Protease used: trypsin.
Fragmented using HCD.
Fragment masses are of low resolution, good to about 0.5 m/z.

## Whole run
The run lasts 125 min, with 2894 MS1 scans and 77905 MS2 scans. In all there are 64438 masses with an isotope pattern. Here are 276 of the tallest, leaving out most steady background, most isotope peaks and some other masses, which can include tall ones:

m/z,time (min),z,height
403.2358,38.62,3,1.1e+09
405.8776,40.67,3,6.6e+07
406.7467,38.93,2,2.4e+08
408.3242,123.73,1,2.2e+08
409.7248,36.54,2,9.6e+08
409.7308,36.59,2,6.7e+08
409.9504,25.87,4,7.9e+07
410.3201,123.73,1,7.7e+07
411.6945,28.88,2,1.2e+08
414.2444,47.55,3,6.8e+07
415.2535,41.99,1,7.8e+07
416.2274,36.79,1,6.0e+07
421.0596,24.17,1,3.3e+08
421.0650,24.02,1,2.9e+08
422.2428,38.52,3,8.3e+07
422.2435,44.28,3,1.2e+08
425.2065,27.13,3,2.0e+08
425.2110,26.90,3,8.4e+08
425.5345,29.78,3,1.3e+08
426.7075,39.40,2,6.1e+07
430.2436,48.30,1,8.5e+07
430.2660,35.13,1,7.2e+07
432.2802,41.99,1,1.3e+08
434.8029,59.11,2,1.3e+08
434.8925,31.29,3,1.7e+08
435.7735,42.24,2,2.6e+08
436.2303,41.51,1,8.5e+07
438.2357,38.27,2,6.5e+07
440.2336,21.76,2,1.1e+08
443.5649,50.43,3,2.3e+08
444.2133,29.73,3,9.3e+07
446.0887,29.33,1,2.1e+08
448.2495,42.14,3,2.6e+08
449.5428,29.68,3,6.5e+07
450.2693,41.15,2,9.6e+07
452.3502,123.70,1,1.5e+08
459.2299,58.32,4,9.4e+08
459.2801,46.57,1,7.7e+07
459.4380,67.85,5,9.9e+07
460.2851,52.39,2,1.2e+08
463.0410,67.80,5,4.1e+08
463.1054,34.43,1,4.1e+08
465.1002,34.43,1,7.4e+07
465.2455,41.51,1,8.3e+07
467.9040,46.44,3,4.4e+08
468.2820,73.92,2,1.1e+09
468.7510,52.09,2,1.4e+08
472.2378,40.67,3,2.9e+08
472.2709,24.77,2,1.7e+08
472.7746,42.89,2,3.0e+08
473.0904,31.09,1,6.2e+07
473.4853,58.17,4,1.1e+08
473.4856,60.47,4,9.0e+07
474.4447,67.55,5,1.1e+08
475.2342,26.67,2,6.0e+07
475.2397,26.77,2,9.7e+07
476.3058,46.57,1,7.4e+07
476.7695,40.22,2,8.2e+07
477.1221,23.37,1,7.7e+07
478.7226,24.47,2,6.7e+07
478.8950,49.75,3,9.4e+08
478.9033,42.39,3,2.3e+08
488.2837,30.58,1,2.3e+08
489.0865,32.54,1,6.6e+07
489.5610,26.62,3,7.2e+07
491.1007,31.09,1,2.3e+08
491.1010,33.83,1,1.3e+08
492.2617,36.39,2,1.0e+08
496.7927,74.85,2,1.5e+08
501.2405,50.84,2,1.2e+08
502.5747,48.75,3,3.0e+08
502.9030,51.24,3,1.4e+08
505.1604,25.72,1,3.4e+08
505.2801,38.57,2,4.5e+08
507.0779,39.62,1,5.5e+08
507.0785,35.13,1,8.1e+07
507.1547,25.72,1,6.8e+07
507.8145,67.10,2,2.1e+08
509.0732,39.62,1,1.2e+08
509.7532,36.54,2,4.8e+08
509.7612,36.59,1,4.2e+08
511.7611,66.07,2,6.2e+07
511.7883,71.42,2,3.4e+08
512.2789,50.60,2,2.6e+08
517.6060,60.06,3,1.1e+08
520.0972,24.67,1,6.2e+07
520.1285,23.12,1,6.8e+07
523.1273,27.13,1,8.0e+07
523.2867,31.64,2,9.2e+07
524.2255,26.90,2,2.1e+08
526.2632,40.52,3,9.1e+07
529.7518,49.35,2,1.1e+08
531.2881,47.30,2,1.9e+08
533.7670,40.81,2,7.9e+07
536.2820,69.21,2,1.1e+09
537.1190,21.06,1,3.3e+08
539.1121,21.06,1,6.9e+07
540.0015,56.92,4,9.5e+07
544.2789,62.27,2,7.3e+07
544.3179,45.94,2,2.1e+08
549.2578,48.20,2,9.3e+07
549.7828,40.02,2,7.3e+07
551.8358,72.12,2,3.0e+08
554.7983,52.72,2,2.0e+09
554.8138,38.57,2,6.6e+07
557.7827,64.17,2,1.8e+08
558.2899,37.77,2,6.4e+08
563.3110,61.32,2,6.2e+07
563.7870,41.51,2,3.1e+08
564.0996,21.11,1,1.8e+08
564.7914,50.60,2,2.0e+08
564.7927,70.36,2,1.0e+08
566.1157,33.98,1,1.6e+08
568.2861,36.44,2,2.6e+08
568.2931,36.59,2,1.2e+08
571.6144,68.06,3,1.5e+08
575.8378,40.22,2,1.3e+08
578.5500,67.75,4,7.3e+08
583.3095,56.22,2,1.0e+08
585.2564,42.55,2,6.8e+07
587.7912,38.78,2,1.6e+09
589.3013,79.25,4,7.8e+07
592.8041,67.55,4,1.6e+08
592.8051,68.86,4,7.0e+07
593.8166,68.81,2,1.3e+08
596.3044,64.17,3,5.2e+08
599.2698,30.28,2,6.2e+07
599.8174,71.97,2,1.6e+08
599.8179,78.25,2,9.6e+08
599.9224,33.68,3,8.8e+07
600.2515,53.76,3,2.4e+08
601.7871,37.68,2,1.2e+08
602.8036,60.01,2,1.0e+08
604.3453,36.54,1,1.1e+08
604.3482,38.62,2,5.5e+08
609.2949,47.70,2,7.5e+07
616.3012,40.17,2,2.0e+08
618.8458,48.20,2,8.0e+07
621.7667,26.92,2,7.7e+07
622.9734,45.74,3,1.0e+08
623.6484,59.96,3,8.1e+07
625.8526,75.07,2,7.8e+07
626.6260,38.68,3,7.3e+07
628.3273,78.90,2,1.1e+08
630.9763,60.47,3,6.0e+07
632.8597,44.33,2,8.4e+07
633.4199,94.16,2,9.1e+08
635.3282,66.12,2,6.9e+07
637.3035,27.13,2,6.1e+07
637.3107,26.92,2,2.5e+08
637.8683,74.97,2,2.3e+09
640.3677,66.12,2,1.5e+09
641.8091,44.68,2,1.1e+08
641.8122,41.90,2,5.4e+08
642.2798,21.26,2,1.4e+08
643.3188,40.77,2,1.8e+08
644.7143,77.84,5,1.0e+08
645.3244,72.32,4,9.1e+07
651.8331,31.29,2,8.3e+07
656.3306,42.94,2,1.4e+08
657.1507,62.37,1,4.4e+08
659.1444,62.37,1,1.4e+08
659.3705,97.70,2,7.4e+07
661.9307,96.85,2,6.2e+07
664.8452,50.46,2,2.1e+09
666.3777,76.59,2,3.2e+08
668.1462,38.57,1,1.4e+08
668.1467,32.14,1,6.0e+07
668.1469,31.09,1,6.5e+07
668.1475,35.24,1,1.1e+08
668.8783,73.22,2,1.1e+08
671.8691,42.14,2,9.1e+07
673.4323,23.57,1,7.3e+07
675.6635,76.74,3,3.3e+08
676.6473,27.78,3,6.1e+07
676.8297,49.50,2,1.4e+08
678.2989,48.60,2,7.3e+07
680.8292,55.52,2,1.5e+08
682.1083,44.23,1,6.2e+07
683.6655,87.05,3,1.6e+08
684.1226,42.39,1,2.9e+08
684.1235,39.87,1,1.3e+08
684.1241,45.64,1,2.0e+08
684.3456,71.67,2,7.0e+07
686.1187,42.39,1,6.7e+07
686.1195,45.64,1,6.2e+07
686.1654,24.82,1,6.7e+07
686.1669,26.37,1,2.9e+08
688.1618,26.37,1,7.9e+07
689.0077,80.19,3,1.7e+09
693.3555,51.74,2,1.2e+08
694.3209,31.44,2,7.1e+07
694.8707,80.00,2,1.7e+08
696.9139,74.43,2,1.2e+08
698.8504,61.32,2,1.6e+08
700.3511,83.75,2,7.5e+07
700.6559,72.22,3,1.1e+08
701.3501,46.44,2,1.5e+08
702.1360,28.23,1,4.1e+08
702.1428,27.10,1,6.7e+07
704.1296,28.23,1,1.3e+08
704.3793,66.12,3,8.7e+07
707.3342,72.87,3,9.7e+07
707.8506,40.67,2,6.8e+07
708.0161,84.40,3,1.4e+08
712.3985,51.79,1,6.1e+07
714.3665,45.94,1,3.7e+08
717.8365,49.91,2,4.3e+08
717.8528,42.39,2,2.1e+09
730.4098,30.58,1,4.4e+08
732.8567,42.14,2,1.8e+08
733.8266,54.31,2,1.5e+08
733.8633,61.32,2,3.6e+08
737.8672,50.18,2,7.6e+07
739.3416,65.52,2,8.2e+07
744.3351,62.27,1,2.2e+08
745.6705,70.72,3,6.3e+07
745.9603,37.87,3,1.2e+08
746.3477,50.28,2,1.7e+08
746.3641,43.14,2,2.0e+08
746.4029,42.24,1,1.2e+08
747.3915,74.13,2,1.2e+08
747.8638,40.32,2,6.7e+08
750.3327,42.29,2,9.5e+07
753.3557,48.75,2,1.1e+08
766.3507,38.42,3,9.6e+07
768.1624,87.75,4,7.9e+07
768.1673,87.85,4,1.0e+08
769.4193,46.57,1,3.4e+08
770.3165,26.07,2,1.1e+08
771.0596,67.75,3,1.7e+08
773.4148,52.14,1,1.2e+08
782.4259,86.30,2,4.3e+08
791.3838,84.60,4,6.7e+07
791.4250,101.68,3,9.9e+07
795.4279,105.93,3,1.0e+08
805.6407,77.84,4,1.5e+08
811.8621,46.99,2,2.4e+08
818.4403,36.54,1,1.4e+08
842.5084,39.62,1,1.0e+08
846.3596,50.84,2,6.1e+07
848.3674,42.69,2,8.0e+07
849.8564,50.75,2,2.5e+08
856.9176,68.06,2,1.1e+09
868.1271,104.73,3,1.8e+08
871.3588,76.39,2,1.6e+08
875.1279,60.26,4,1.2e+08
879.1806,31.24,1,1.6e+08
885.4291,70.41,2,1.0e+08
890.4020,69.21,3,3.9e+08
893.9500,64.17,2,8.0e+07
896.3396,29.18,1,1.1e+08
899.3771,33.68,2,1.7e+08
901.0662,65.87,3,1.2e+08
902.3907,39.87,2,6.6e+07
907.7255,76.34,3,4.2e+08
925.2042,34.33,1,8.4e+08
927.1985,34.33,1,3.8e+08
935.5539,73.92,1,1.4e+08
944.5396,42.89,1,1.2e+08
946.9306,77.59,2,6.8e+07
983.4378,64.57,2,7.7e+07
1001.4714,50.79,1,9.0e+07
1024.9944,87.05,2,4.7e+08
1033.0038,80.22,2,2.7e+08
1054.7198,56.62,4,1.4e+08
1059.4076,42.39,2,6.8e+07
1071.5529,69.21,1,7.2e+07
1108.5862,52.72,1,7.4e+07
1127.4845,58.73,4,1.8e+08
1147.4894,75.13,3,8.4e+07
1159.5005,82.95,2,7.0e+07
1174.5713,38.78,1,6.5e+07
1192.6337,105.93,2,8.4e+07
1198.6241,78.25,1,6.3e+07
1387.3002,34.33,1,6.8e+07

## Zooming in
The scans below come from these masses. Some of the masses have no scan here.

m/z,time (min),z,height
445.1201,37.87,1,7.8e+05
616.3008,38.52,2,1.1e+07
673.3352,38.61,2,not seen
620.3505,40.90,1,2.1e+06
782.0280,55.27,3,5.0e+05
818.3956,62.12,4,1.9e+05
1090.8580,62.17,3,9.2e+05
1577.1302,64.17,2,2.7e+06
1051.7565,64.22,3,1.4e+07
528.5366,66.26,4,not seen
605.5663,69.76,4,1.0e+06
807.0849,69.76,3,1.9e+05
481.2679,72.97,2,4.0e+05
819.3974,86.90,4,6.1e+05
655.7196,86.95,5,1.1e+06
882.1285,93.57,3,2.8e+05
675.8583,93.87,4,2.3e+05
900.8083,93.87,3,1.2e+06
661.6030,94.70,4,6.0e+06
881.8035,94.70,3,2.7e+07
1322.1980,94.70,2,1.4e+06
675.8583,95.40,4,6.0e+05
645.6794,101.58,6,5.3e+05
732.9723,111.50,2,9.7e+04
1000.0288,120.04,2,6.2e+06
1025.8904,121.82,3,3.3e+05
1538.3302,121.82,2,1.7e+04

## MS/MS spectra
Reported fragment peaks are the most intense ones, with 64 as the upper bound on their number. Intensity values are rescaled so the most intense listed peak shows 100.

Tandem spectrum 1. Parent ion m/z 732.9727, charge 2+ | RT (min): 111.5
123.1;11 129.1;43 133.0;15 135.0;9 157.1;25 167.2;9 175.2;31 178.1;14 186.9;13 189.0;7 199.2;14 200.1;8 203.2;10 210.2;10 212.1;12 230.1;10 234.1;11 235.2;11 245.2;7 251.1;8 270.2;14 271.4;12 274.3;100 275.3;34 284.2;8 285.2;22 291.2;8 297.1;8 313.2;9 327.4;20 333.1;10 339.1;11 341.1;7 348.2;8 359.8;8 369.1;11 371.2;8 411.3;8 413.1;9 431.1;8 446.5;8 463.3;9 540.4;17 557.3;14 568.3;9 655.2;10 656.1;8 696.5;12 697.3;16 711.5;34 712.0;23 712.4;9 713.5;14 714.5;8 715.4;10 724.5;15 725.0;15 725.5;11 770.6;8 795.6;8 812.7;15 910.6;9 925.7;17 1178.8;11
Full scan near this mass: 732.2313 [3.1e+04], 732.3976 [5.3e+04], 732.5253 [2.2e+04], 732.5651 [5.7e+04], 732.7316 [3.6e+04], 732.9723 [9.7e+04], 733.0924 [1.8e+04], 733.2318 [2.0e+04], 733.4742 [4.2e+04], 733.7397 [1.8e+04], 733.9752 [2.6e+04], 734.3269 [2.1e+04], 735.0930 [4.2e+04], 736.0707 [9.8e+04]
ID: (+43.01)-LLGNVLVVVLARR (prob. 90%)
Peak identities: y1 at 175.2; y6 at 713.5; y7 at 812.7; y8 at 925.7; y8^2 at 463.3; y12^2 at 655.2; b1 at 157.1; b2 at 270.2; b3 at 327.4; b5 at 540.4; y2-H2O at 313.2; y6-NH3 at 696.5; y7-NH3 at 795.6; y11-NH3 at 1178.8; a1 at 129.1; y6 M+1 at 714.5

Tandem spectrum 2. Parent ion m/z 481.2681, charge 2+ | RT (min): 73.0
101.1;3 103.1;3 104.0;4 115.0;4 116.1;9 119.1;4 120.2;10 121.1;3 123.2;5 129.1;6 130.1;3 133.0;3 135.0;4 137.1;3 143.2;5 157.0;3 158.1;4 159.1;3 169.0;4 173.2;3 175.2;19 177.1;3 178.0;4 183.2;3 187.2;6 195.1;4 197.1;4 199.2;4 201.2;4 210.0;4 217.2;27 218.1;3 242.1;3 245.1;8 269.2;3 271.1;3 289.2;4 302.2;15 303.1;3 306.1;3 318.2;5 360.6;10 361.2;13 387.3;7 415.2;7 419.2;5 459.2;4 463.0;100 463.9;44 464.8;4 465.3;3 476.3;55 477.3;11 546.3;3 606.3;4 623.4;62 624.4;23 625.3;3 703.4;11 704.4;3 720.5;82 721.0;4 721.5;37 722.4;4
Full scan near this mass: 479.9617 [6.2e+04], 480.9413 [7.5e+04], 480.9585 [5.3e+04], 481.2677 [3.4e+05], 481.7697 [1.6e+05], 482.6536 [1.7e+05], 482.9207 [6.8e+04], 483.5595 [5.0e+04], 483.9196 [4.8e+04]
ID: AGLPFGLMR (prob. 99%)
Peak identities: y1 at 175.2; y2 at 306.1; y3 at 419.2; y4 at 476.3; y5 at 623.4; y6 at 720.5; y6^2 at 361.2; b2 at 129.1; b3 at 242.1; y1-NH3 at 158.1; y2-NH3 at 289.2; y6-NH3 at 703.4; a2 at 101.1; M immonium at 104.0; F immonium at 120.2; y4 M+1 at 477.3; y5 M+1 at 624.4; y6-NH3 M+1 at 704.4

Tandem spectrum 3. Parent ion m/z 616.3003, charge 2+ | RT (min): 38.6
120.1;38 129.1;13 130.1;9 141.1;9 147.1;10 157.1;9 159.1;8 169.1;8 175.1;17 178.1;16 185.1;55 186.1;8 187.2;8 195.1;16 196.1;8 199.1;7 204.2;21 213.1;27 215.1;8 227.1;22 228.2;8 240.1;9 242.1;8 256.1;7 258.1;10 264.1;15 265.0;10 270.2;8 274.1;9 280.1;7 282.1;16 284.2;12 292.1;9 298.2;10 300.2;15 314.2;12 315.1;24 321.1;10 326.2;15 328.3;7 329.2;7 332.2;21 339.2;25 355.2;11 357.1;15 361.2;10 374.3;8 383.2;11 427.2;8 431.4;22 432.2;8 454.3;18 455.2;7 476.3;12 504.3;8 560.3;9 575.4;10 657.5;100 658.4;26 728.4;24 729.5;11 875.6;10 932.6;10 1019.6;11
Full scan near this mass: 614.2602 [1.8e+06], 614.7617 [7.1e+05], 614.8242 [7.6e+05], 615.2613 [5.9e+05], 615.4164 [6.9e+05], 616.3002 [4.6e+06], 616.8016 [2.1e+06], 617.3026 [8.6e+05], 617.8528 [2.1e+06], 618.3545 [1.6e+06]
ID: DPSGFAPEVQK(+57.02) (prob. 40%); else DPSGFAPE(+57.02)VQK (prob. 5%)
Peak identities, assuming the first: y1 at 204.2; y2 at 332.2; y3 at 431.4; y4 at 560.3; y5 at 657.5; y6 at 728.4; y7 at 875.6; y8 at 932.6; y9 at 1019.6; b2 at 213.1; b3 at 300.2; b4 at 357.1; b5 at 504.3; b6 at 575.4; y2-H2O at 314.2; b2-H2O at 195.1; b3-H2O at 282.1; b4-H2O at 339.2; a2 at 185.1; a5 at 476.3; F immonium at 120.1; y3 M+1 at 432.2; y5 M+1 at 658.4; y6 M+1 at 729.5

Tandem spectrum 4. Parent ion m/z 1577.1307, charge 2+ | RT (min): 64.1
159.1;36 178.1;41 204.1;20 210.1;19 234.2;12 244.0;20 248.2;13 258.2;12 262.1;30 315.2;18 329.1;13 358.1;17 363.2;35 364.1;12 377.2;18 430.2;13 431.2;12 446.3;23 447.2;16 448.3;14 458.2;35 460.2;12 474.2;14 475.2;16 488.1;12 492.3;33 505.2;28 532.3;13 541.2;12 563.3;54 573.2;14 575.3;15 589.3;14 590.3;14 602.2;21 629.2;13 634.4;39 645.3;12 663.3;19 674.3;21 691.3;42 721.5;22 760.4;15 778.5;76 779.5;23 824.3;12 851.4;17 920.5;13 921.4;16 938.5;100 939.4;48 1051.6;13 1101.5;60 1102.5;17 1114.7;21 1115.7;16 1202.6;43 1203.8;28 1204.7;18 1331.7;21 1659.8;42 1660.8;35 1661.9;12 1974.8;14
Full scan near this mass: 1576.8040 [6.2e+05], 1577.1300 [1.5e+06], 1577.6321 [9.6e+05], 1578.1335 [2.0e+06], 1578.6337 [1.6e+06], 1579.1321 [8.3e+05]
ID: NFDAGWC(+57.02)SIGASNNPC(+57.02)AETYC(+57.02)GSAAESEK (prob. 99%)
Peak identities: y3 at 363.2; y4 at 492.3; y5 at 563.3; y6 at 634.4; y7 at 721.5; y8 at 778.5; y10 at 1101.5; y11 at 1202.6; y12 at 1331.7; y15 at 1659.8; y18 at 1974.8; b2 at 262.1; b3 at 377.2; b4 at 448.3; b5 at 505.2; b6 at 691.3; b7 at 851.4; b9 at 1051.6; y2-H2O at 258.2; y4-NH3 at 475.2; y8-H2O at 760.4; b4-H2O at 430.2; b6-NH3 at 674.3; b8-NH3 at 921.4; a2 at 234.2; a6 at 663.3; y9-H2O or b8-H2O at 920.5; y9 or b8 at 938.5; W immonium at 159.1; y3 M+1 at 364.1; y8 M+1 at 779.5; y10 M+1 at 1102.5; y11 M+1 at 1203.8; y15 M+1 at 1660.8

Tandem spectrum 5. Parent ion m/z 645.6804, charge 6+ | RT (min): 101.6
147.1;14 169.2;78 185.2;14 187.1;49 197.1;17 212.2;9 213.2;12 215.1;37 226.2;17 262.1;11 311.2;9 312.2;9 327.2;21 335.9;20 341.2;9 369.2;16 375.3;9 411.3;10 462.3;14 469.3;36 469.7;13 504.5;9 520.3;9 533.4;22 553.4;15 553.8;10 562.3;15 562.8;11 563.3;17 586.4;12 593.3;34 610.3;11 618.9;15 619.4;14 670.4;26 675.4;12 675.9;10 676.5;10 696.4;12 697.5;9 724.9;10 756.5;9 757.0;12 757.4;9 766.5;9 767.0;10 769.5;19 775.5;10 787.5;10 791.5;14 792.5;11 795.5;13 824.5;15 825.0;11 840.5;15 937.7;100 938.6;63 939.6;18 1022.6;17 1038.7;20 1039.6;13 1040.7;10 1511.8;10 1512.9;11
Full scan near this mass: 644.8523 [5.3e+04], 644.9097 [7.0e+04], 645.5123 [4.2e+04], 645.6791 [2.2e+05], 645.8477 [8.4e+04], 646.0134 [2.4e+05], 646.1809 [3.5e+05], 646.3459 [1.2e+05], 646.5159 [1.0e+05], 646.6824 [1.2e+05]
ID: VDPVNFKLLSHSLLVTLAC(+57.02)HLPNDFTPAVHASLDK (prob. 90%)
Peak identities: y1 at 147.1; y2 at 262.1; y3 at 375.3; y4 at 462.3; y5 at 533.4; y6 at 670.4; y6^2 at 335.9; y7 at 769.5; y8 at 840.5; y9 at 937.7; y9^2 at 469.3; y10 at 1038.7; y11^2 at 593.3; y14 at 1511.8; y14^2 at 756.5; b2 at 215.1; b3 at 312.2; b4 at 411.3; a2 at 187.1; y9 M+1 at 938.6; y10 M+1 at 1039.6; y14 M+1 at 1512.9

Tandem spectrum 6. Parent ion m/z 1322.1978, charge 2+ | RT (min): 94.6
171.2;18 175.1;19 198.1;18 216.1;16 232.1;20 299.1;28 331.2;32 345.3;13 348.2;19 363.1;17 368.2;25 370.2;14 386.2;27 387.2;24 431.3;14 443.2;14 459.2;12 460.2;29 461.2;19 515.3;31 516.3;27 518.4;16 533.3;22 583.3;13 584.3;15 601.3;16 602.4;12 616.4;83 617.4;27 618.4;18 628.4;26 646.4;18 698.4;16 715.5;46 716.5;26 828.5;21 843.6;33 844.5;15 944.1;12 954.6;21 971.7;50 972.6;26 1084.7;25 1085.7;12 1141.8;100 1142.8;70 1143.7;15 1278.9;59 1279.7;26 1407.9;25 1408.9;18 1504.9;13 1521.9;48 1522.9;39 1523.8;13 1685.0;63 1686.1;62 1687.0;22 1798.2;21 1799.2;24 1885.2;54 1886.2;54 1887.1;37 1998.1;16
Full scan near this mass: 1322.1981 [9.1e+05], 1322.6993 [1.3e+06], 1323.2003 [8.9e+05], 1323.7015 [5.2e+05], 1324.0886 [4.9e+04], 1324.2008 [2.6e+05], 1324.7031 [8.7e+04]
ID: GIQSFLLSIYNEHGIQQVGVEVGR (prob. 99%)
Peak identities: y1 at 175.1; y2 at 232.1; y3 at 331.2; y4 at 460.2; y6 at 616.4; y7 at 715.5; y8 at 843.6; y9 at 971.7; y10 at 1084.7; y11 at 1141.8; y12 at 1278.9; y13 at 1407.9; y14 at 1521.9; y15 at 1685.0; y16 at 1798.2; y17 at 1885.2; y18 at 1998.1; b2 at 171.2; b3 at 299.1; b4 at 386.2; b5 at 533.3; b6 at 646.4; y4-NH3 at 443.2; y7-NH3 at 698.4; y9-NH3 at 954.6; y14-NH3 at 1504.9; b4-H2O at 368.2; b5-H2O at 515.3; b6-H2O at 628.4; b8-H2O at 828.5; y6 M+1 at 617.4; y7 M+1 at 716.5; y8 M+1 at 844.5; y9 M+1 at 972.6; y10 M+1 at 1085.7; y11 M+1 at 1142.8; y12 M+1 at 1279.7; y13 M+1 at 1408.9; y14 M+1 at 1522.9; y15 M+1 at 1686.1; y16 M+1 at 1799.2; y17 M+1 at 1886.2

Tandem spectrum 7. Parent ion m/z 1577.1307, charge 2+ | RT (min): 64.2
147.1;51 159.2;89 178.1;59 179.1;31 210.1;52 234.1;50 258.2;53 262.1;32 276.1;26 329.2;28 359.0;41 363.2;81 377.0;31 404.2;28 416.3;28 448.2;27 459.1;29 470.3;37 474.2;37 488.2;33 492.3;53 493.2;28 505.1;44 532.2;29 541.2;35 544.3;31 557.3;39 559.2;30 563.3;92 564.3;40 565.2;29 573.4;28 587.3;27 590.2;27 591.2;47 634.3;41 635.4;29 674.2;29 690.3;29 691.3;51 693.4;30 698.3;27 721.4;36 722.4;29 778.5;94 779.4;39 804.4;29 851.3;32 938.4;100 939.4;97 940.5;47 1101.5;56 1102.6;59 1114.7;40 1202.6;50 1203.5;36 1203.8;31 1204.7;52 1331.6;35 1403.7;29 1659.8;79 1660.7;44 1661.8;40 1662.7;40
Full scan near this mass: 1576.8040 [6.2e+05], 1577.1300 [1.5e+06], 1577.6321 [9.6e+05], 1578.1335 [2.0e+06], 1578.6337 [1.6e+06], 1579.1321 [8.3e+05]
The same precursor as scan 4 and at about the same time. Recurring here: scan 4's y5, y6, y7, y8, y10, y11, y12 and y15.
ID: NFDAGWC(+57.02)SIGASNNPC(+57.02)AETYC(+57.02)GSAAESEK (prob. 99%)
Peak identities: y1 at 147.1; y2 at 276.1; y3 at 363.2; y4 at 492.3; y5 at 563.3; y6 at 634.3; y7 at 721.4; y8 at 778.5; y10 at 1101.5; y11 at 1202.6; y12 at 1331.6; y15 at 1659.8; b2 at 262.1; b4 at 448.2; b5 at 505.1; b6 at 691.3; b7 at 851.3; b5-NH3 at 488.2; b6-NH3 at 674.2; a2 at 234.1; y9 or b8 at 938.4; W immonium at 159.2; y5 M+1 at 564.3; y8 M+1 at 779.4; y11 M+1 at 1203.5; y15 M+1 at 1660.7

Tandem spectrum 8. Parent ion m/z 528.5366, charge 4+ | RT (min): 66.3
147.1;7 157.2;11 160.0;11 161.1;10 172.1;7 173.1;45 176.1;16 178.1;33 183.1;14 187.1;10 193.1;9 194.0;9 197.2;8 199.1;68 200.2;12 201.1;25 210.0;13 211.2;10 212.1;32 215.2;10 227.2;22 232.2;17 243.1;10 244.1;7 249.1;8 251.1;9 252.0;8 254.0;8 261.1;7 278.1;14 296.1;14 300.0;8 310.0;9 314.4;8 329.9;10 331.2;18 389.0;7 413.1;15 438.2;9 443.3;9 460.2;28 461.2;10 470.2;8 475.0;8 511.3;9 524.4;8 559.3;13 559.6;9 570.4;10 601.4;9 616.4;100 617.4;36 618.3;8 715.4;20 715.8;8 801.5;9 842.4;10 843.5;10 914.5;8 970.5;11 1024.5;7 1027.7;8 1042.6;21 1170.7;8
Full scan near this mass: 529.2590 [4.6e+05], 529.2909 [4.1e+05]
Compared with scan 6, the neutral mass is about 532.26 Da lighter. The peaks in common include scan 6's y2, y3, y4, y6, y7 and y8.
ID: LLSIYNEHGIQQVGVEVGR (prob. 99%)
Peak identities: y2 at 232.2; y3 at 331.2; y4 at 460.2; y5 at 559.3; y6 at 616.4; y7 at 715.4; y8 at 843.5; y13^3 at 470.2; b2 at 227.2; b3 at 314.4; b8 at 970.5; b9 at 1027.7; y2-NH3 at 215.2; y4-NH3 at 443.3; a2 at 199.1; p-H2O^4 at 524.4; y4 M+1 at 461.2; y6 M+1 at 617.4

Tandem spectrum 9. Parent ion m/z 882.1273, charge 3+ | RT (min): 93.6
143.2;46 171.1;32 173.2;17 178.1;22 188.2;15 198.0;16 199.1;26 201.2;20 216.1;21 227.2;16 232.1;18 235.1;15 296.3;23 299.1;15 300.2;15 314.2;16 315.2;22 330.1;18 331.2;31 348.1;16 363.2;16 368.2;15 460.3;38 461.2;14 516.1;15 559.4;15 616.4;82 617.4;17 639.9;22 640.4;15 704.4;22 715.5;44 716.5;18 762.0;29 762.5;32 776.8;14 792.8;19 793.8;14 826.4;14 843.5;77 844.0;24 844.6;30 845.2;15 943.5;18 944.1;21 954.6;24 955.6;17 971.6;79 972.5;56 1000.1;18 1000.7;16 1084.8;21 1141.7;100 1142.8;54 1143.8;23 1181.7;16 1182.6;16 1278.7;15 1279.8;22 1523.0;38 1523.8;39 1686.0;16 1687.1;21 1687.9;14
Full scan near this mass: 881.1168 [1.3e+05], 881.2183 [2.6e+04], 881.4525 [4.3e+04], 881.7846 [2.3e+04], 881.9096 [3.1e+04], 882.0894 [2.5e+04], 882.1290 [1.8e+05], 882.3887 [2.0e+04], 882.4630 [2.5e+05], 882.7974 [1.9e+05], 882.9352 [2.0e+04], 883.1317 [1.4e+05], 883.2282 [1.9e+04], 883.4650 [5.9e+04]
Relative to scan 6, the neutral mass is about 0.98 Da heavier. Recurring here: that scan's y4, y6, y7, y8, y9, y10, y11 and y12.
ID: GIQSFLLSIYN(+0.98)EHGIQQVGVEVGR (prob. 65%); else GIQSFLLSIYNEHGIQQ(+0.98)VGVEVGR (prob. 25%); else GIQSFLLSIYNEHGIQ(+0.98)QVGVEVGR (prob. 5%)
Peak identities, assuming the first: y2 at 232.1; y3 at 331.2; y4 at 460.3; y5 at 559.4; y6 at 616.4; y7 at 715.5; y8 at 843.5; y9 at 971.6; y10 at 1084.8; y11 at 1141.7; y12 at 1278.7; y12^2 at 639.9; y13^2 at 704.4; y14 at 1523.0; y14^2 at 762.0; y15 at 1686.0; y17^2 at 943.5; y18^2 at 1000.1; b2 at 171.1; b3 at 299.1; y3-NH3 at 314.2; y8-NH3 at 826.4; y9-NH3 at 954.6; b4-H2O at 368.2; a2 at 143.2; y4 M+1 at 461.2; y6 M+1 at 617.4; y7 M+1 at 716.5; y9-NH3 M+1 at 955.6; y9 M+1 at 972.5; y11 M+1 at 1142.8; y14 M+1 at 1523.8

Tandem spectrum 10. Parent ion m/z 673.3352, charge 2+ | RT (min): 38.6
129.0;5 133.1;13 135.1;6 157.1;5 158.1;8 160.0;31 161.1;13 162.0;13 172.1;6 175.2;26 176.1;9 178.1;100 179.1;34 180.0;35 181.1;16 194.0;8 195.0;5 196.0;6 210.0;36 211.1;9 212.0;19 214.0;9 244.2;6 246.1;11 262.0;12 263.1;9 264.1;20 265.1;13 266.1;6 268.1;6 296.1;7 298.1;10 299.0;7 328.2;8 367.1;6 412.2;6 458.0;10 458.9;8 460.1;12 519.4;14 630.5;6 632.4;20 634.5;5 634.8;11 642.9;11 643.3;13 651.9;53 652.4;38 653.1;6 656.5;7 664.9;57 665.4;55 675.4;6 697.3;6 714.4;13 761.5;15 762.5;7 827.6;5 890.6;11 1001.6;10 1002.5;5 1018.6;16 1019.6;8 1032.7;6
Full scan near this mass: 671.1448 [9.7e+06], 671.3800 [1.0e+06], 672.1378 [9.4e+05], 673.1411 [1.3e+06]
ID: (+43.01)-QRQEELC(+57.02)LAR (prob. 75%)
Peak identities: y1 at 175.2; y2 at 246.1; y4 at 519.4; y5 at 632.4; y6 at 761.5; y7 at 890.6; y8 at 1018.6; b1 at 172.1; b2 at 328.2; b5 at 714.4; b6 at 827.6; y1-H2O at 157.1; y1-NH3 at 158.1; y8-NH3 at 1001.6; b5-NH3 at 697.3; y6 M+1 at 762.5; y8-NH3 M+1 at 1002.5; y8 M+1 at 1019.6

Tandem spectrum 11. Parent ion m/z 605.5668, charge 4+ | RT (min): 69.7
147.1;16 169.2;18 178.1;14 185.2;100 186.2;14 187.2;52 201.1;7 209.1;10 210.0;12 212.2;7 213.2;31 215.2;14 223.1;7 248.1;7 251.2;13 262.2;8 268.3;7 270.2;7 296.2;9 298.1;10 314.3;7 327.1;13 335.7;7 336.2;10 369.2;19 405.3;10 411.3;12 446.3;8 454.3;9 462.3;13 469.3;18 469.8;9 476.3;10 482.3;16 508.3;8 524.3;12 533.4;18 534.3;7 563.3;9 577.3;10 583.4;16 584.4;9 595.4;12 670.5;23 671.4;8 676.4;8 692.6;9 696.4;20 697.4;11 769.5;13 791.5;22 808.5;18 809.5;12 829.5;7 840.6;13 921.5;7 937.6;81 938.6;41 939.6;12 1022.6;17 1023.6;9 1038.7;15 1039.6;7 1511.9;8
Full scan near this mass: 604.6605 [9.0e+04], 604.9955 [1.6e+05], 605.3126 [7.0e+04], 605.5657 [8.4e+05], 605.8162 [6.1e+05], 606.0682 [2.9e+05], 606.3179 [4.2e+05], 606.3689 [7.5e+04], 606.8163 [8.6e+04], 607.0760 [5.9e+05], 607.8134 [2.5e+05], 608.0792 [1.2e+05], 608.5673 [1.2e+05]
Relative to scan 5, this peptide measures about 1449.80 Da lighter. The peaks in common include scan 5's y6, y6^2, y7, y8, y9, y9^2, y10 and y14.
ID: LVTLAC(+57.02)HLPNDFTPAVHASLDK (prob. 99%)
Peak identities: y1 at 147.1; y2 at 262.2; y4 at 462.3; y5 at 533.4; y6 at 670.5; y6^2 at 335.7; y7 at 769.5; y8 at 840.6; y9 at 937.6; y9^2 at 469.3; y10 at 1038.7; y14 at 1511.9; b2 at 213.2; b3 at 314.3; b3-H2O at 296.2; a2 at 185.2; y5 M+1 at 534.3; y6 M+1 at 671.4; y9 M+1 at 938.6; y10 M+1 at 1039.6

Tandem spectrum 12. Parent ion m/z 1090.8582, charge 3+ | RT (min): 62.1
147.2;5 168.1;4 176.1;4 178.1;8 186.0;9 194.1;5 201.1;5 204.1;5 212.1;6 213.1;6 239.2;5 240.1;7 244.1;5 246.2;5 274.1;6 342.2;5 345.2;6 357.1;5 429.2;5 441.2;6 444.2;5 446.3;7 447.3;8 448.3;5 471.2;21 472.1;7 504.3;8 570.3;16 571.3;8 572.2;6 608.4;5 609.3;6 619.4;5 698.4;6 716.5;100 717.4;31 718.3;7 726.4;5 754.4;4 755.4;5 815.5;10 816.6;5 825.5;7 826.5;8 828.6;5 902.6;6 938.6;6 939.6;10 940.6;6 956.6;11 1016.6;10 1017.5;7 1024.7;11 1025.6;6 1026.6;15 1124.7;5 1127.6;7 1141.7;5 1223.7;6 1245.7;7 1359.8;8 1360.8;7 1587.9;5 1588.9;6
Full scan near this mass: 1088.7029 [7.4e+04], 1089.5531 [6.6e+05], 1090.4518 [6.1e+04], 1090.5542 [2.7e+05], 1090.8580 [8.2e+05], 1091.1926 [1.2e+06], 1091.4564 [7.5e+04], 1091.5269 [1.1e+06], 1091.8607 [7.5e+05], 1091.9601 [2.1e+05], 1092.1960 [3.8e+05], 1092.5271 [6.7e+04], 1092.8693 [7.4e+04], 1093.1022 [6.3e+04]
ID: QKQEEEALGQVTDQVEVNTQNSVPDEEVK (prob. 90%)
Peak identities: y1 at 147.2; y2 at 246.2; y4 at 504.3; y5 at 619.4; y6 at 716.5; y8 at 902.6; y9 at 1016.6; y11 at 1245.7; y12 at 1359.8; y14 at 1587.9; b10 at 1141.7; y6-H2O at 698.4; y10-NH3 at 1127.6; b2-H2O at 239.2; b6-H2O at 754.4; b6-NH3 at 755.4; b7-H2O at 825.5; b7-NH3 at 826.5; b8-H2O at 938.6; b8-NH3 at 939.6; b10-NH3 at 1124.7; b11-NH3 at 1223.7; y7 or a7 at 815.5; b8 or b17^2 at 956.6; y6 M+1 at 717.4; b8-NH3 M+1 at 940.6; y9 M+1 at 1017.5; y12 M+1 at 1360.8; y14 M+1 at 1588.9

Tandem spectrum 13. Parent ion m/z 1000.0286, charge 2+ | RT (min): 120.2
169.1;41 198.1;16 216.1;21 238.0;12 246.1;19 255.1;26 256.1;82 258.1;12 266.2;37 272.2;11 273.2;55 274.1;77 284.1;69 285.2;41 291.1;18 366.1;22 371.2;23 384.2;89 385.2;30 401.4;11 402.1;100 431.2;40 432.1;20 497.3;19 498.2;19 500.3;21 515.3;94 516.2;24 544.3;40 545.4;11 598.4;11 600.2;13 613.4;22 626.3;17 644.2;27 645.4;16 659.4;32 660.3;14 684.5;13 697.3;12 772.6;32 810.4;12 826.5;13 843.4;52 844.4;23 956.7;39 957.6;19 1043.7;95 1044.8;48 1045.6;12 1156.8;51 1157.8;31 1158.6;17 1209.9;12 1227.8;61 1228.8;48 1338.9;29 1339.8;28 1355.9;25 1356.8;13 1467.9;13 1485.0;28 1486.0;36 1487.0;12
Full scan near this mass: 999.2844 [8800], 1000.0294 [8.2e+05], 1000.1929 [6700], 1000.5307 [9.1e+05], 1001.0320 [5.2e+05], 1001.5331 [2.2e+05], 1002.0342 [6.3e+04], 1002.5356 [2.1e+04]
ID: (+42.01)-SGSQLEQAISALIDLFHK (prob. 99%)
Peak identities: y2 at 284.1; y3 at 431.2; y4 at 544.3; y5 at 659.4; y8 at 956.7; y9 at 1043.7; y10 at 1156.8; y11 at 1227.8; y12 at 1355.9; y13 at 1485.0; b3 at 274.1; b4 at 402.1; b5 at 515.3; b6 at 644.2; b8 at 843.4; y2-H2O at 266.2; y12-NH3 at 1338.9; y13-NH3 at 1467.9; b2-H2O at 169.1; b3-H2O at 256.1; b4-H2O at 384.2; b5-H2O at 497.3; b5-NH3 at 498.2; b6-H2O at 626.3; b8-NH3 at 826.5; a3 at 246.1; y6 or b7 at 772.6; y11-H2O or b12-H2O at 1209.9; b5 M+1 at 516.2; y4 M+1 at 545.4; y5 M+1 at 660.3; b8 M+1 at 844.4; y8 M+1 at 957.6; y9 M+1 at 1044.8; y10 M+1 at 1157.8; y11 M+1 at 1228.8; y12-NH3 M+1 at 1339.8; y12 M+1 at 1356.8

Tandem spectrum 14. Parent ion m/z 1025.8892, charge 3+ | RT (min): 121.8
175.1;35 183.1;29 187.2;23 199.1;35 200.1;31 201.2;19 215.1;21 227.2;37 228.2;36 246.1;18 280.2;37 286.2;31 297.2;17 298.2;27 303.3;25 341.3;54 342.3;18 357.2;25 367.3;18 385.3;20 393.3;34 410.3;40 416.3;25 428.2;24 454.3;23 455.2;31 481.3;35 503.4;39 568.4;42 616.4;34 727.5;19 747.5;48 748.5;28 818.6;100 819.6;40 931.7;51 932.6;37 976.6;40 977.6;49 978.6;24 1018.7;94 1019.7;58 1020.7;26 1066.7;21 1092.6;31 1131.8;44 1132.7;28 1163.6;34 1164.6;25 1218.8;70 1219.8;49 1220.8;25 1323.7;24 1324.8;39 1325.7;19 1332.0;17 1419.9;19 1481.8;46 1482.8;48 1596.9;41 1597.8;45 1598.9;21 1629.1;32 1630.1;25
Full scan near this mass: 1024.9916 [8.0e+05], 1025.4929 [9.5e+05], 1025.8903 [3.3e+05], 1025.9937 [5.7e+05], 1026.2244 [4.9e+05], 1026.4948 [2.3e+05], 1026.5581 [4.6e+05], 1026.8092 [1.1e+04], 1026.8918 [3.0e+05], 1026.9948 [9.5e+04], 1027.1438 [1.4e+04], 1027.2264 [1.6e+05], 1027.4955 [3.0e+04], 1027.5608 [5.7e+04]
ID: TLAAAAPDQNIFFSPLSISLSLAMLSLGAR (prob. 99%)
Peak identities: y1 at 175.1; y2 at 246.1; y3 at 303.3; y4 at 416.3; y5 at 503.4; y6 at 616.4; y7 at 747.5; y8 at 818.6; y9 at 931.7; y10 at 1018.7; y11 at 1131.8; y12 at 1218.8; y13 at 1332.0; y16 at 1629.1; y25^2 at 1324.8; b3 at 286.2; b4 at 357.2; b5 at 428.2; b11 at 1066.7; a2 at 187.2; y7 M+1 at 748.5; y8 M+1 at 819.6; y9 M+1 at 932.6; y10 M+1 at 1019.7; y11 M+1 at 1132.7; y12 M+1 at 1219.8; y16 M+1 at 1630.1

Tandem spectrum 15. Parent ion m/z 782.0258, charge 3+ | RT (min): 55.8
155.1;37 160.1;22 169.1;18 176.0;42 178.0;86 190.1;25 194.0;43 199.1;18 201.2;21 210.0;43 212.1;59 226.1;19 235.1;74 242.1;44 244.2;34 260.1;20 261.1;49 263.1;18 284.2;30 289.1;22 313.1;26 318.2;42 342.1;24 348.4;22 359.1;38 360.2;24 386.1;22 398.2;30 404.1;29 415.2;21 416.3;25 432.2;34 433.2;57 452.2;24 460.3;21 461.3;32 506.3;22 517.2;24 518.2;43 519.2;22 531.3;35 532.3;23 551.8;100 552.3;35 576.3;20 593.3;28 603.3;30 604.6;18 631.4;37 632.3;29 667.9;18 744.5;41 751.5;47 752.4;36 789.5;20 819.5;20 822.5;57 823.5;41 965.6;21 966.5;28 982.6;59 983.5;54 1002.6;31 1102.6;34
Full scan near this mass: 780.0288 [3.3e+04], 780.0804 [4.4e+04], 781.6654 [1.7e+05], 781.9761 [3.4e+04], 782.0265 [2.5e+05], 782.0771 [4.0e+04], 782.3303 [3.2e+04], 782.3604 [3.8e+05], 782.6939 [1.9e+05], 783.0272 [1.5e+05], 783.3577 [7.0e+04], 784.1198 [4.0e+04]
ID: PGEPHLIDQDM(+15.99)LC(+57.02)AGYVNGNK (prob. 99%)
Peak identities: y2 at 261.1; y3 at 318.2; y4 at 432.2; y5 at 531.3; y7 at 751.5; y8 at 822.5; b2 at 155.1; b3 at 284.2; b5 at 518.2; b6 at 631.4; b7 at 744.5; b10 at 1102.6; b10^2 at 551.8; y4-NH3 at 415.2; y9 or y17^2 at 982.6

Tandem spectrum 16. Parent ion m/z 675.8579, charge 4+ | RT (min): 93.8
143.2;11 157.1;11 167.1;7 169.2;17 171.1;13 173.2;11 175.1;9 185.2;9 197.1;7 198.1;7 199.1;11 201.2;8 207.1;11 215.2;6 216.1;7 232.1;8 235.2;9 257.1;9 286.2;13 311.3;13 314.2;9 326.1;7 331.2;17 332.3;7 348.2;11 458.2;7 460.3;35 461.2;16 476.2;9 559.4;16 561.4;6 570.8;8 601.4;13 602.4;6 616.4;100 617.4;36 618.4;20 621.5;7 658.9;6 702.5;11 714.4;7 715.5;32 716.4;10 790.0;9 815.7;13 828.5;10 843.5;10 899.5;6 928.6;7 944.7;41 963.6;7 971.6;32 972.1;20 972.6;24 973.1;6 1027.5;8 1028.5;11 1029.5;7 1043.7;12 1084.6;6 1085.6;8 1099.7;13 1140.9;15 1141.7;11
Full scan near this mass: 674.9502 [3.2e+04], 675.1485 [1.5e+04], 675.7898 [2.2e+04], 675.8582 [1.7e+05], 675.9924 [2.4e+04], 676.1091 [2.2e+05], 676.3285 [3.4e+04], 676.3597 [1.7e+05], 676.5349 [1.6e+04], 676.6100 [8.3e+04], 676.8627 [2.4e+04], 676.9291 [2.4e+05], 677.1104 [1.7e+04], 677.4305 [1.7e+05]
Against scan 6, this peptide measures about 57.02 Da heavier. The peaks in common include scan 6's y1, y2, y3, y4, y6, y7, y8 and y9.
ID: GIQSFLLSIYNEH(+57.02)GIQQVGVEVGR (prob. 50%); else GIQSFLLSIYNE(+57.02)HGIQQVGVEVGR (prob. 20%)
Peak identities, assuming the first: y1 at 175.1; y2 at 232.1; y3 at 331.2; y4 at 460.3; y5 at 559.4; y6 at 616.4; y7 at 715.5; y8 at 843.5; y9 at 971.6; y14^2 at 790.0; y18^2 at 1028.5; b2 at 171.1; y1-H2O at 157.1; y2-NH3 at 215.2; y3-NH3 at 314.2; b8-H2O at 828.5; a2 at 143.2; y6 M+1 at 617.4; y7 M+1 at 716.4

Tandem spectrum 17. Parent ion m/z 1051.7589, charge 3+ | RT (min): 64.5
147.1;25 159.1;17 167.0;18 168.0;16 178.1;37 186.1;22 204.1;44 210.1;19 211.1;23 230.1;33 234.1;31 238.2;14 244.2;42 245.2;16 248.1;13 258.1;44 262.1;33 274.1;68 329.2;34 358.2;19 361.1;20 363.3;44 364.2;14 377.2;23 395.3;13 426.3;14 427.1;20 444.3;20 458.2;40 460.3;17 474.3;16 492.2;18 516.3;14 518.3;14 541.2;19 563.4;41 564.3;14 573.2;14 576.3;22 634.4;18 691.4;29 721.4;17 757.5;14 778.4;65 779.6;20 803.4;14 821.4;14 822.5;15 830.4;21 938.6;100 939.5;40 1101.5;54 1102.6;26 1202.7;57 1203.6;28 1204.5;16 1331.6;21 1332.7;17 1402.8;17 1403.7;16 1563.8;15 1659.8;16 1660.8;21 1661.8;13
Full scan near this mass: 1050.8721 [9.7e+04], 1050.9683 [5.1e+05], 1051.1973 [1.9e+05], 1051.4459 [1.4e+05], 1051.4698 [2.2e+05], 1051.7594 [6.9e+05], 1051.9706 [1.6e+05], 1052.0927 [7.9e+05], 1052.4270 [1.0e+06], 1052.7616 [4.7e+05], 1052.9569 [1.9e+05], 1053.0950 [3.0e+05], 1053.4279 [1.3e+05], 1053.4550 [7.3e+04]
The same neutral mass as scan 4, at another charge and at about the same time. Shared peaks include scan 4's y5, y6, y7, y8, y10, y11, y12 and y15.
ID: NFDAGWC(+57.02)SIGASNNPC(+57.02)AETYC(+57.02)GSAAESEK (prob. 99%)
Peak identities: y1 at 147.1; y3 at 363.3; y4 at 492.2; y5 at 563.4; y6 at 634.4; y7 at 721.4; y8 at 778.4; y9 at 938.6; y10 at 1101.5; y11 at 1202.7; y12 at 1331.6; y13 at 1402.8; y15 at 1659.8; y15^2 at 830.4; b2 at 262.1; b3 at 377.2; b6 at 691.4; b7^2 at 426.3; y4-H2O at 474.3; y15-H2O^2 at 821.4; b2-H2O at 244.2; a2 at 234.1; W immonium at 159.1; y3 M+1 at 364.2; y5 M+1 at 564.3; y8 M+1 at 779.6; y9 M+1 at 939.5; y10 M+1 at 1102.6; y11 M+1 at 1203.6; y12 M+1 at 1332.7; y13 M+1 at 1403.7

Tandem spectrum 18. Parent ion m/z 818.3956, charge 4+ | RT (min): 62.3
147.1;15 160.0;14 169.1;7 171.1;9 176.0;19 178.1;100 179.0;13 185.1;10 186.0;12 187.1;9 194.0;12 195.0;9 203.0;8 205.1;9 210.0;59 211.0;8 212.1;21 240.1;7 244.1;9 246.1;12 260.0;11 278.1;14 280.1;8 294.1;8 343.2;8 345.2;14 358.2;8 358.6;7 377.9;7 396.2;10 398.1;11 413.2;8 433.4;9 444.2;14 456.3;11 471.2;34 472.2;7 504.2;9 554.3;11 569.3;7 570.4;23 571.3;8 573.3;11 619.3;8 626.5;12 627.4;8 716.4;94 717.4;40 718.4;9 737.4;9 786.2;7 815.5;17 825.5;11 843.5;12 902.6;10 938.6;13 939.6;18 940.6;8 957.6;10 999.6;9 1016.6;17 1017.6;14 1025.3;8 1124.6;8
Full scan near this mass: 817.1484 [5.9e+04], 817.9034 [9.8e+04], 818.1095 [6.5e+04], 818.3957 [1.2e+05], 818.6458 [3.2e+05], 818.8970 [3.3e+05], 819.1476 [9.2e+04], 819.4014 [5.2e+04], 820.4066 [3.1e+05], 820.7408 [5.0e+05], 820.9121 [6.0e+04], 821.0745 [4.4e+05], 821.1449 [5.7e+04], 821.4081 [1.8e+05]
The same neutral mass as scan 12, at another charge and at about the same time. Shared peaks include scan 12's y1, y2, y4, y5, y6, y8 and y9.
ID: QKQEEEALGQVTDQVEVNTQNSVPDEEVK (prob. 90%)
Peak identities: y1 at 147.1; y2 at 246.1; y4 at 504.2; y5 at 619.3; y6 at 716.4; y6^2 at 358.6; y7 at 815.5; y8 at 902.6; y9 at 1016.6; b7 at 843.5; y3-NH3 at 358.2; y9-NH3 at 999.6; b2-NH3 at 240.1; b8-H2O at 938.6; b8-NH3 at 939.6; b10-NH3 at 1124.6; y6 M+1 at 717.4; b8-NH3 M+1 at 940.6; y9 M+1 at 1017.6

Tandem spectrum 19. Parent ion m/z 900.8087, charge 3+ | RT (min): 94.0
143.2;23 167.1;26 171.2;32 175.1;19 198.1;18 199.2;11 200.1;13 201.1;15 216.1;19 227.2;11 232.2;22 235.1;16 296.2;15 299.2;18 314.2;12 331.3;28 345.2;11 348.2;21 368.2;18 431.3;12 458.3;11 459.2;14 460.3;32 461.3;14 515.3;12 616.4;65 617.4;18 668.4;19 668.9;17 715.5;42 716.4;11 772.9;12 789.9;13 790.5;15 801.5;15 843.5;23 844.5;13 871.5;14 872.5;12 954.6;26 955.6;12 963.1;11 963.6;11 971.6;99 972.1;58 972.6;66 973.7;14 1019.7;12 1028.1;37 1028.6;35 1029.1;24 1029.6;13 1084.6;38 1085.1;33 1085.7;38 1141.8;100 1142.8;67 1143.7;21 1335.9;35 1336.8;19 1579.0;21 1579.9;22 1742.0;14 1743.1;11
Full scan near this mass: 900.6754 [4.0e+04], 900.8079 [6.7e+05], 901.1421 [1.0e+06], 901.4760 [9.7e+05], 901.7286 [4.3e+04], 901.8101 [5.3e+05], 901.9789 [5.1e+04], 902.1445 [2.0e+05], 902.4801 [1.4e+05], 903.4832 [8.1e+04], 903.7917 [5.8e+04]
Against scan 6, the neutral mass is about 57.02 Da heavier. Shared peaks include scan 6's y3, y4, y6, y7, y8, y9, y10 and y11. Shifted by that mass: that scan's y12 to 1335.9, y14 to 1579.0, y15 to 1742.0.
ID: GIQSFLLSIYNEH(+57.02)GIQQVGVEVGR (prob. 70%)
Peak identities: y1 at 175.1; y2 at 232.2; y3 at 331.3; y4 at 460.3; y6 at 616.4; y7 at 715.5; y8 at 843.5; y9 at 971.6; y10 at 1084.6; y11 at 1141.8; y12 at 1335.9; y12^2 at 668.4; y14 at 1579.0; y14^2 at 789.9; y15 at 1742.0; y15^2 at 871.5; y18^2 at 1028.1; y21^3 at 801.5; b2 at 171.2; b3 at 299.2; y3-NH3 at 314.2; y9-NH3 at 954.6; b4-H2O at 368.2; b5-H2O at 515.3; a2 at 143.2; y4 M+1 at 461.3; y6 M+1 at 617.4; y7 M+1 at 716.4; y8 M+1 at 844.5; y9-NH3 M+1 at 955.6; y11 M+1 at 1142.8; y12 M+1 at 1336.8; y14 M+1 at 1579.9; y15 M+1 at 1743.1

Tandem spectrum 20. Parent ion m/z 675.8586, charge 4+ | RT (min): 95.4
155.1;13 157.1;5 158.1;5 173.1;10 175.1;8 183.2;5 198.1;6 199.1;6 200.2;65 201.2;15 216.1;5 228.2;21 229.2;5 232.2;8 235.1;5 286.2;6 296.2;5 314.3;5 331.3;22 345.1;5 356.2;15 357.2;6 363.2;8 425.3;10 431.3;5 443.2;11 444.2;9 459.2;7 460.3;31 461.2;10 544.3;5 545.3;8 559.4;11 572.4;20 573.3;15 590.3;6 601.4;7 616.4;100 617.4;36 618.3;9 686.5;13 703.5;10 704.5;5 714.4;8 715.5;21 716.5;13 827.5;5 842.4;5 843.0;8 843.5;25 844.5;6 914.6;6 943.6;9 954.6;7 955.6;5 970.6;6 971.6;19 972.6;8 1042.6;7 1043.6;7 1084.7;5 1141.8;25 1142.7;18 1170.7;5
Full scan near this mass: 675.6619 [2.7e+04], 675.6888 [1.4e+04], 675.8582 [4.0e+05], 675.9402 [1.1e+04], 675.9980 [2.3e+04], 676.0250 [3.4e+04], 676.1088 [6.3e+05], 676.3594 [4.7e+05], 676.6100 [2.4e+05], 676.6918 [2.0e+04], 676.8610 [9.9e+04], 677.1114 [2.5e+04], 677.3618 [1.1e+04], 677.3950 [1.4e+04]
Against scan 6, the neutral mass is about 57.02 Da heavier. Shared peaks include scan 6's y3, y4, y6, y7, y8, y9, y10 and y11. Moved by the same mass: scan 6's b2 to 228.2, b3 to 356.2, b4 to 443.2, b5 to 590.3, b6 to 703.5.
ID: (+57.02)-GIQSFLLSIYNEHGIQQVGVEVGR (prob. 75%)
Peak identities: y1 at 175.1; y2 at 232.2; y3 at 331.3; y4 at 460.3; y5 at 559.4; y6 at 616.4; y7 at 715.5; y8 at 843.5; y9 at 971.6; y10 at 1084.7; y11 at 1141.8; y15^2 at 843.0; b2 at 228.2; b3 at 356.2; b4 at 443.2; b5 at 590.3; b6 at 703.5; y3-NH3 at 314.3; y9-NH3 at 954.6; b4-H2O at 425.3; b5-H2O at 572.4; b6-NH3 at 686.5; a2 at 200.2; y4 M+1 at 461.2; y6 M+1 at 617.4; y8 M+1 at 844.5; y9-NH3 M+1 at 955.6; y9 M+1 at 972.6; y11 M+1 at 1142.7

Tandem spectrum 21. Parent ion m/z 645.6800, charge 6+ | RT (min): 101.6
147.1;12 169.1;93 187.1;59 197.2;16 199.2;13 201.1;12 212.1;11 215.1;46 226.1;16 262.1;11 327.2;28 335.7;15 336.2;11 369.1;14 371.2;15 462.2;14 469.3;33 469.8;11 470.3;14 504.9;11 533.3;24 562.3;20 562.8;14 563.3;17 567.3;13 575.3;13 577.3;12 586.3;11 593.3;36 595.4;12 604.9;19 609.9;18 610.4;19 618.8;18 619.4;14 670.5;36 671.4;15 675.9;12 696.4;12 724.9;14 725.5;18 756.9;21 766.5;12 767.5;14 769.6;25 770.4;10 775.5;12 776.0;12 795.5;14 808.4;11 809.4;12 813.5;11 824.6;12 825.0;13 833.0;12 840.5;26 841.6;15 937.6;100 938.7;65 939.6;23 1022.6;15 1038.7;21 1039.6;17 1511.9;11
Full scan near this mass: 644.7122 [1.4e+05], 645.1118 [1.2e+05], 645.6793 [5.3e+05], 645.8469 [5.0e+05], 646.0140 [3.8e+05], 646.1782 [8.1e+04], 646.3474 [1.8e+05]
Same precursor as scan 5 and at about the same time. Shared peaks include that scan's y6, y7, y8, y9, y9^2, y10, y11^2 and y14.
ID: VDPVNFKLLSHSLLVTLAC(+57.02)HLPNDFTPAVHASLDK (prob. 90%)
Peak identities: y1 at 147.1; y2 at 262.1; y4 at 462.2; y5 at 533.3; y6 at 670.5; y7 at 769.6; y8 at 840.5; y9 at 937.6; y9^2 at 469.3; y10 at 1038.7; y11^2 at 593.3; y14 at 1511.9; b2 at 215.1; b2-H2O at 197.2; a2 at 187.1; y6 M+1 at 671.4; y7 M+1 at 770.4; y8 M+1 at 841.6; y9 M+1 at 938.7

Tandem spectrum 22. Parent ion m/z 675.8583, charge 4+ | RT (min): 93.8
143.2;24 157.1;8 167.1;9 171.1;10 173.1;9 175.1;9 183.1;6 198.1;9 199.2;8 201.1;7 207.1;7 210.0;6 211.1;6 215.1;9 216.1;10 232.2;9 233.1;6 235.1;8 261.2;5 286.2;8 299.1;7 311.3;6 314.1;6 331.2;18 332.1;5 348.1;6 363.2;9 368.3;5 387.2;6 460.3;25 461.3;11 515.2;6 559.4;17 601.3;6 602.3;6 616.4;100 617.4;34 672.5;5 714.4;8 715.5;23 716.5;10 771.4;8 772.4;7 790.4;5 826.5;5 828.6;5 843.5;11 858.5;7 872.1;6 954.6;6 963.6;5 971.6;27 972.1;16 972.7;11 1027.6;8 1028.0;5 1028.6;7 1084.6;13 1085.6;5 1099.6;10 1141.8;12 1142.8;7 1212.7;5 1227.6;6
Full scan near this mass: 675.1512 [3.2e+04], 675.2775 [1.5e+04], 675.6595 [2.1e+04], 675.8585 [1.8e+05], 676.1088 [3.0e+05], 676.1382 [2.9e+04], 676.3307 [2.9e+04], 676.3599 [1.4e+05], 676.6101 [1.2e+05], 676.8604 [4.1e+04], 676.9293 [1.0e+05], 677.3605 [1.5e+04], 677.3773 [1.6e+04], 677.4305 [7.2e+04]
Against scan 6, the neutral mass is about 57.02 Da heavier. Shared peaks include scan 6's y3, y4, y6, y7, y8, y9, y10 and y11.
ID: GIQSFLLSIYNEH(+57.02)GIQQVGVEVGR (prob. 50%); else GIQSFLLSIYNE(+57.02)HGIQQVGVEVGR (prob. 20%)
Peak identities, assuming the first: y1 at 175.1; y2 at 232.2; y3 at 331.2; y4 at 460.3; y5 at 559.4; y6 at 616.4; y7 at 715.5; y8 at 843.5; y9 at 971.6; y10 at 1084.6; y11 at 1141.8; y18^2 at 1028.0; b2 at 171.1; b3 at 299.1; y1-H2O at 157.1; y2-NH3 at 215.1; y3-NH3 at 314.1; y8-NH3 at 826.5; y9-NH3 at 954.6; b5-H2O at 515.2; b8-H2O at 828.6; b13-H2O^2 at 771.4; a2 at 143.2; y6 M+1 at 617.4; y7 M+1 at 716.5; y10 M+1 at 1085.6; y11 M+1 at 1142.8

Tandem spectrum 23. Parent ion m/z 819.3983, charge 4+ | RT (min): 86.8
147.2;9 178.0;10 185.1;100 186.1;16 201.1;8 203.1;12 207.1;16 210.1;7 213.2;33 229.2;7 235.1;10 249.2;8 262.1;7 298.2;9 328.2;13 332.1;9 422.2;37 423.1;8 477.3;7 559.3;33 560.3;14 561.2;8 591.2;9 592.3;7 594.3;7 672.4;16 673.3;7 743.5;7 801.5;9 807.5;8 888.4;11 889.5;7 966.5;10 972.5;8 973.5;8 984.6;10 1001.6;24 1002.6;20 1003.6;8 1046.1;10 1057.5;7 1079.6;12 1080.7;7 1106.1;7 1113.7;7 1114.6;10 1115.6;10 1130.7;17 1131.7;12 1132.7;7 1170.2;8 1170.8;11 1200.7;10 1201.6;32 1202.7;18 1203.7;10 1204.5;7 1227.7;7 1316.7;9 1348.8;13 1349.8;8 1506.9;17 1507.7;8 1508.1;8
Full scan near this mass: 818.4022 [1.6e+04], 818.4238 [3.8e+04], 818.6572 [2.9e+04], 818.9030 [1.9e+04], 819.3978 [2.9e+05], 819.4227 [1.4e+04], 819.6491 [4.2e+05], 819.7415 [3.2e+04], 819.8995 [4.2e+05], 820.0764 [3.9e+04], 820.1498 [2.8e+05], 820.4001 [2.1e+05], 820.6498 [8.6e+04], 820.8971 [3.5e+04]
ID: VLDSFSNGVQHLDDLKGTFAELSELHC(+57.02)DK (prob. 99%)
Peak identities: y1 at 147.2; y2 at 262.1; y3 at 422.2; y4 at 559.3; y5 at 672.4; y6 at 801.5; y7 at 888.4; y8 at 1001.6; y9 at 1130.7; y10 at 1201.6; y11 at 1348.8; y13 at 1506.9; y18^2 at 1046.1; y19^2 at 1114.6; y19^3 at 743.5; b2 at 213.2; b3 at 328.2; y8-NH3 at 984.6; y9-NH3 at 1113.7; a2 at 185.1; y3 M+1 at 423.1; y4 M+1 at 560.3; y5 M+1 at 673.3; y7 M+1 at 889.5; y9 M+1 at 1131.7; y10 M+1 at 1202.7; y13 M+1 at 1507.7

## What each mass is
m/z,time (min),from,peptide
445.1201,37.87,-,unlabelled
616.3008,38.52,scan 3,DPSGFAPEVQK(+57.02) (only a guess)
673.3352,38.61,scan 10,(+43.01)-QRQEELC(+57.02)LAR (uncertain)
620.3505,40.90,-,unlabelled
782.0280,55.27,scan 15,PGEPHLIDQDM(+15.99)LC(+57.02)AGYVNGNK
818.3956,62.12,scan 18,QKQEEEALGQVTDQVEVNTQNSVPDEEVK
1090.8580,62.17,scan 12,QKQEEEALGQVTDQVEVNTQNSVPDEEVK
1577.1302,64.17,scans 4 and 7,NFDAGWC(+57.02)SIGASNNPC(+57.02)AETYC(+57.02)GSAAESEK
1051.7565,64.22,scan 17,NFDAGWC(+57.02)SIGASNNPC(+57.02)AETYC(+57.02)GSAAESEK
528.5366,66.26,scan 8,LLSIYNEHGIQQVGVEVGR
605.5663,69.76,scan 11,LVTLAC(+57.02)HLPNDFTPAVHASLDK
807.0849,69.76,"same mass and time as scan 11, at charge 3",LVTLAC(+57.02)HLPNDFTPAVHASLDK
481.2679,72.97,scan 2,AGLPFGLMR
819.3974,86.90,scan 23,VLDSFSNGVQHLDDLKGTFAELSELHC(+57.02)DK
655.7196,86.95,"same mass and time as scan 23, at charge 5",VLDSFSNGVQHLDDLKGTFAELSELHC(+57.02)DK
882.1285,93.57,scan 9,GIQSFLLSIYN(+0.98)EHGIQQVGVEVGR (site uncertain)
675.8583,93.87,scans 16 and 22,GIQSFLLSIYNEH(+57.02)GIQQVGVEVGR (uncertain)
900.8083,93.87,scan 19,GIQSFLLSIYNEH(+57.02)GIQQVGVEVGR (uncertain)
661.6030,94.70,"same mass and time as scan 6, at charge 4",GIQSFLLSIYNEHGIQQVGVEVGR
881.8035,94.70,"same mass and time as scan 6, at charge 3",GIQSFLLSIYNEHGIQQVGVEVGR
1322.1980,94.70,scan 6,GIQSFLLSIYNEHGIQQVGVEVGR
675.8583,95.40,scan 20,(+57.02)-GIQSFLLSIYNEHGIQQVGVEVGR (uncertain)
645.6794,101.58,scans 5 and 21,VDPVNFKLLSHSLLVTLAC(+57.02)HLPNDFTPAVHASLDK
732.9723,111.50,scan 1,(+43.01)-LLGNVLVVVLARR
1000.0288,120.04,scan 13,(+42.01)-SGSQLEQAISALIDLFHK
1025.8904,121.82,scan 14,TLAAAAPDQNIFFSPLSISLSLAMLSLGAR
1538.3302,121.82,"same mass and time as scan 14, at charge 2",TLAAAAPDQNIFFSPLSISLSLAMLSLGAR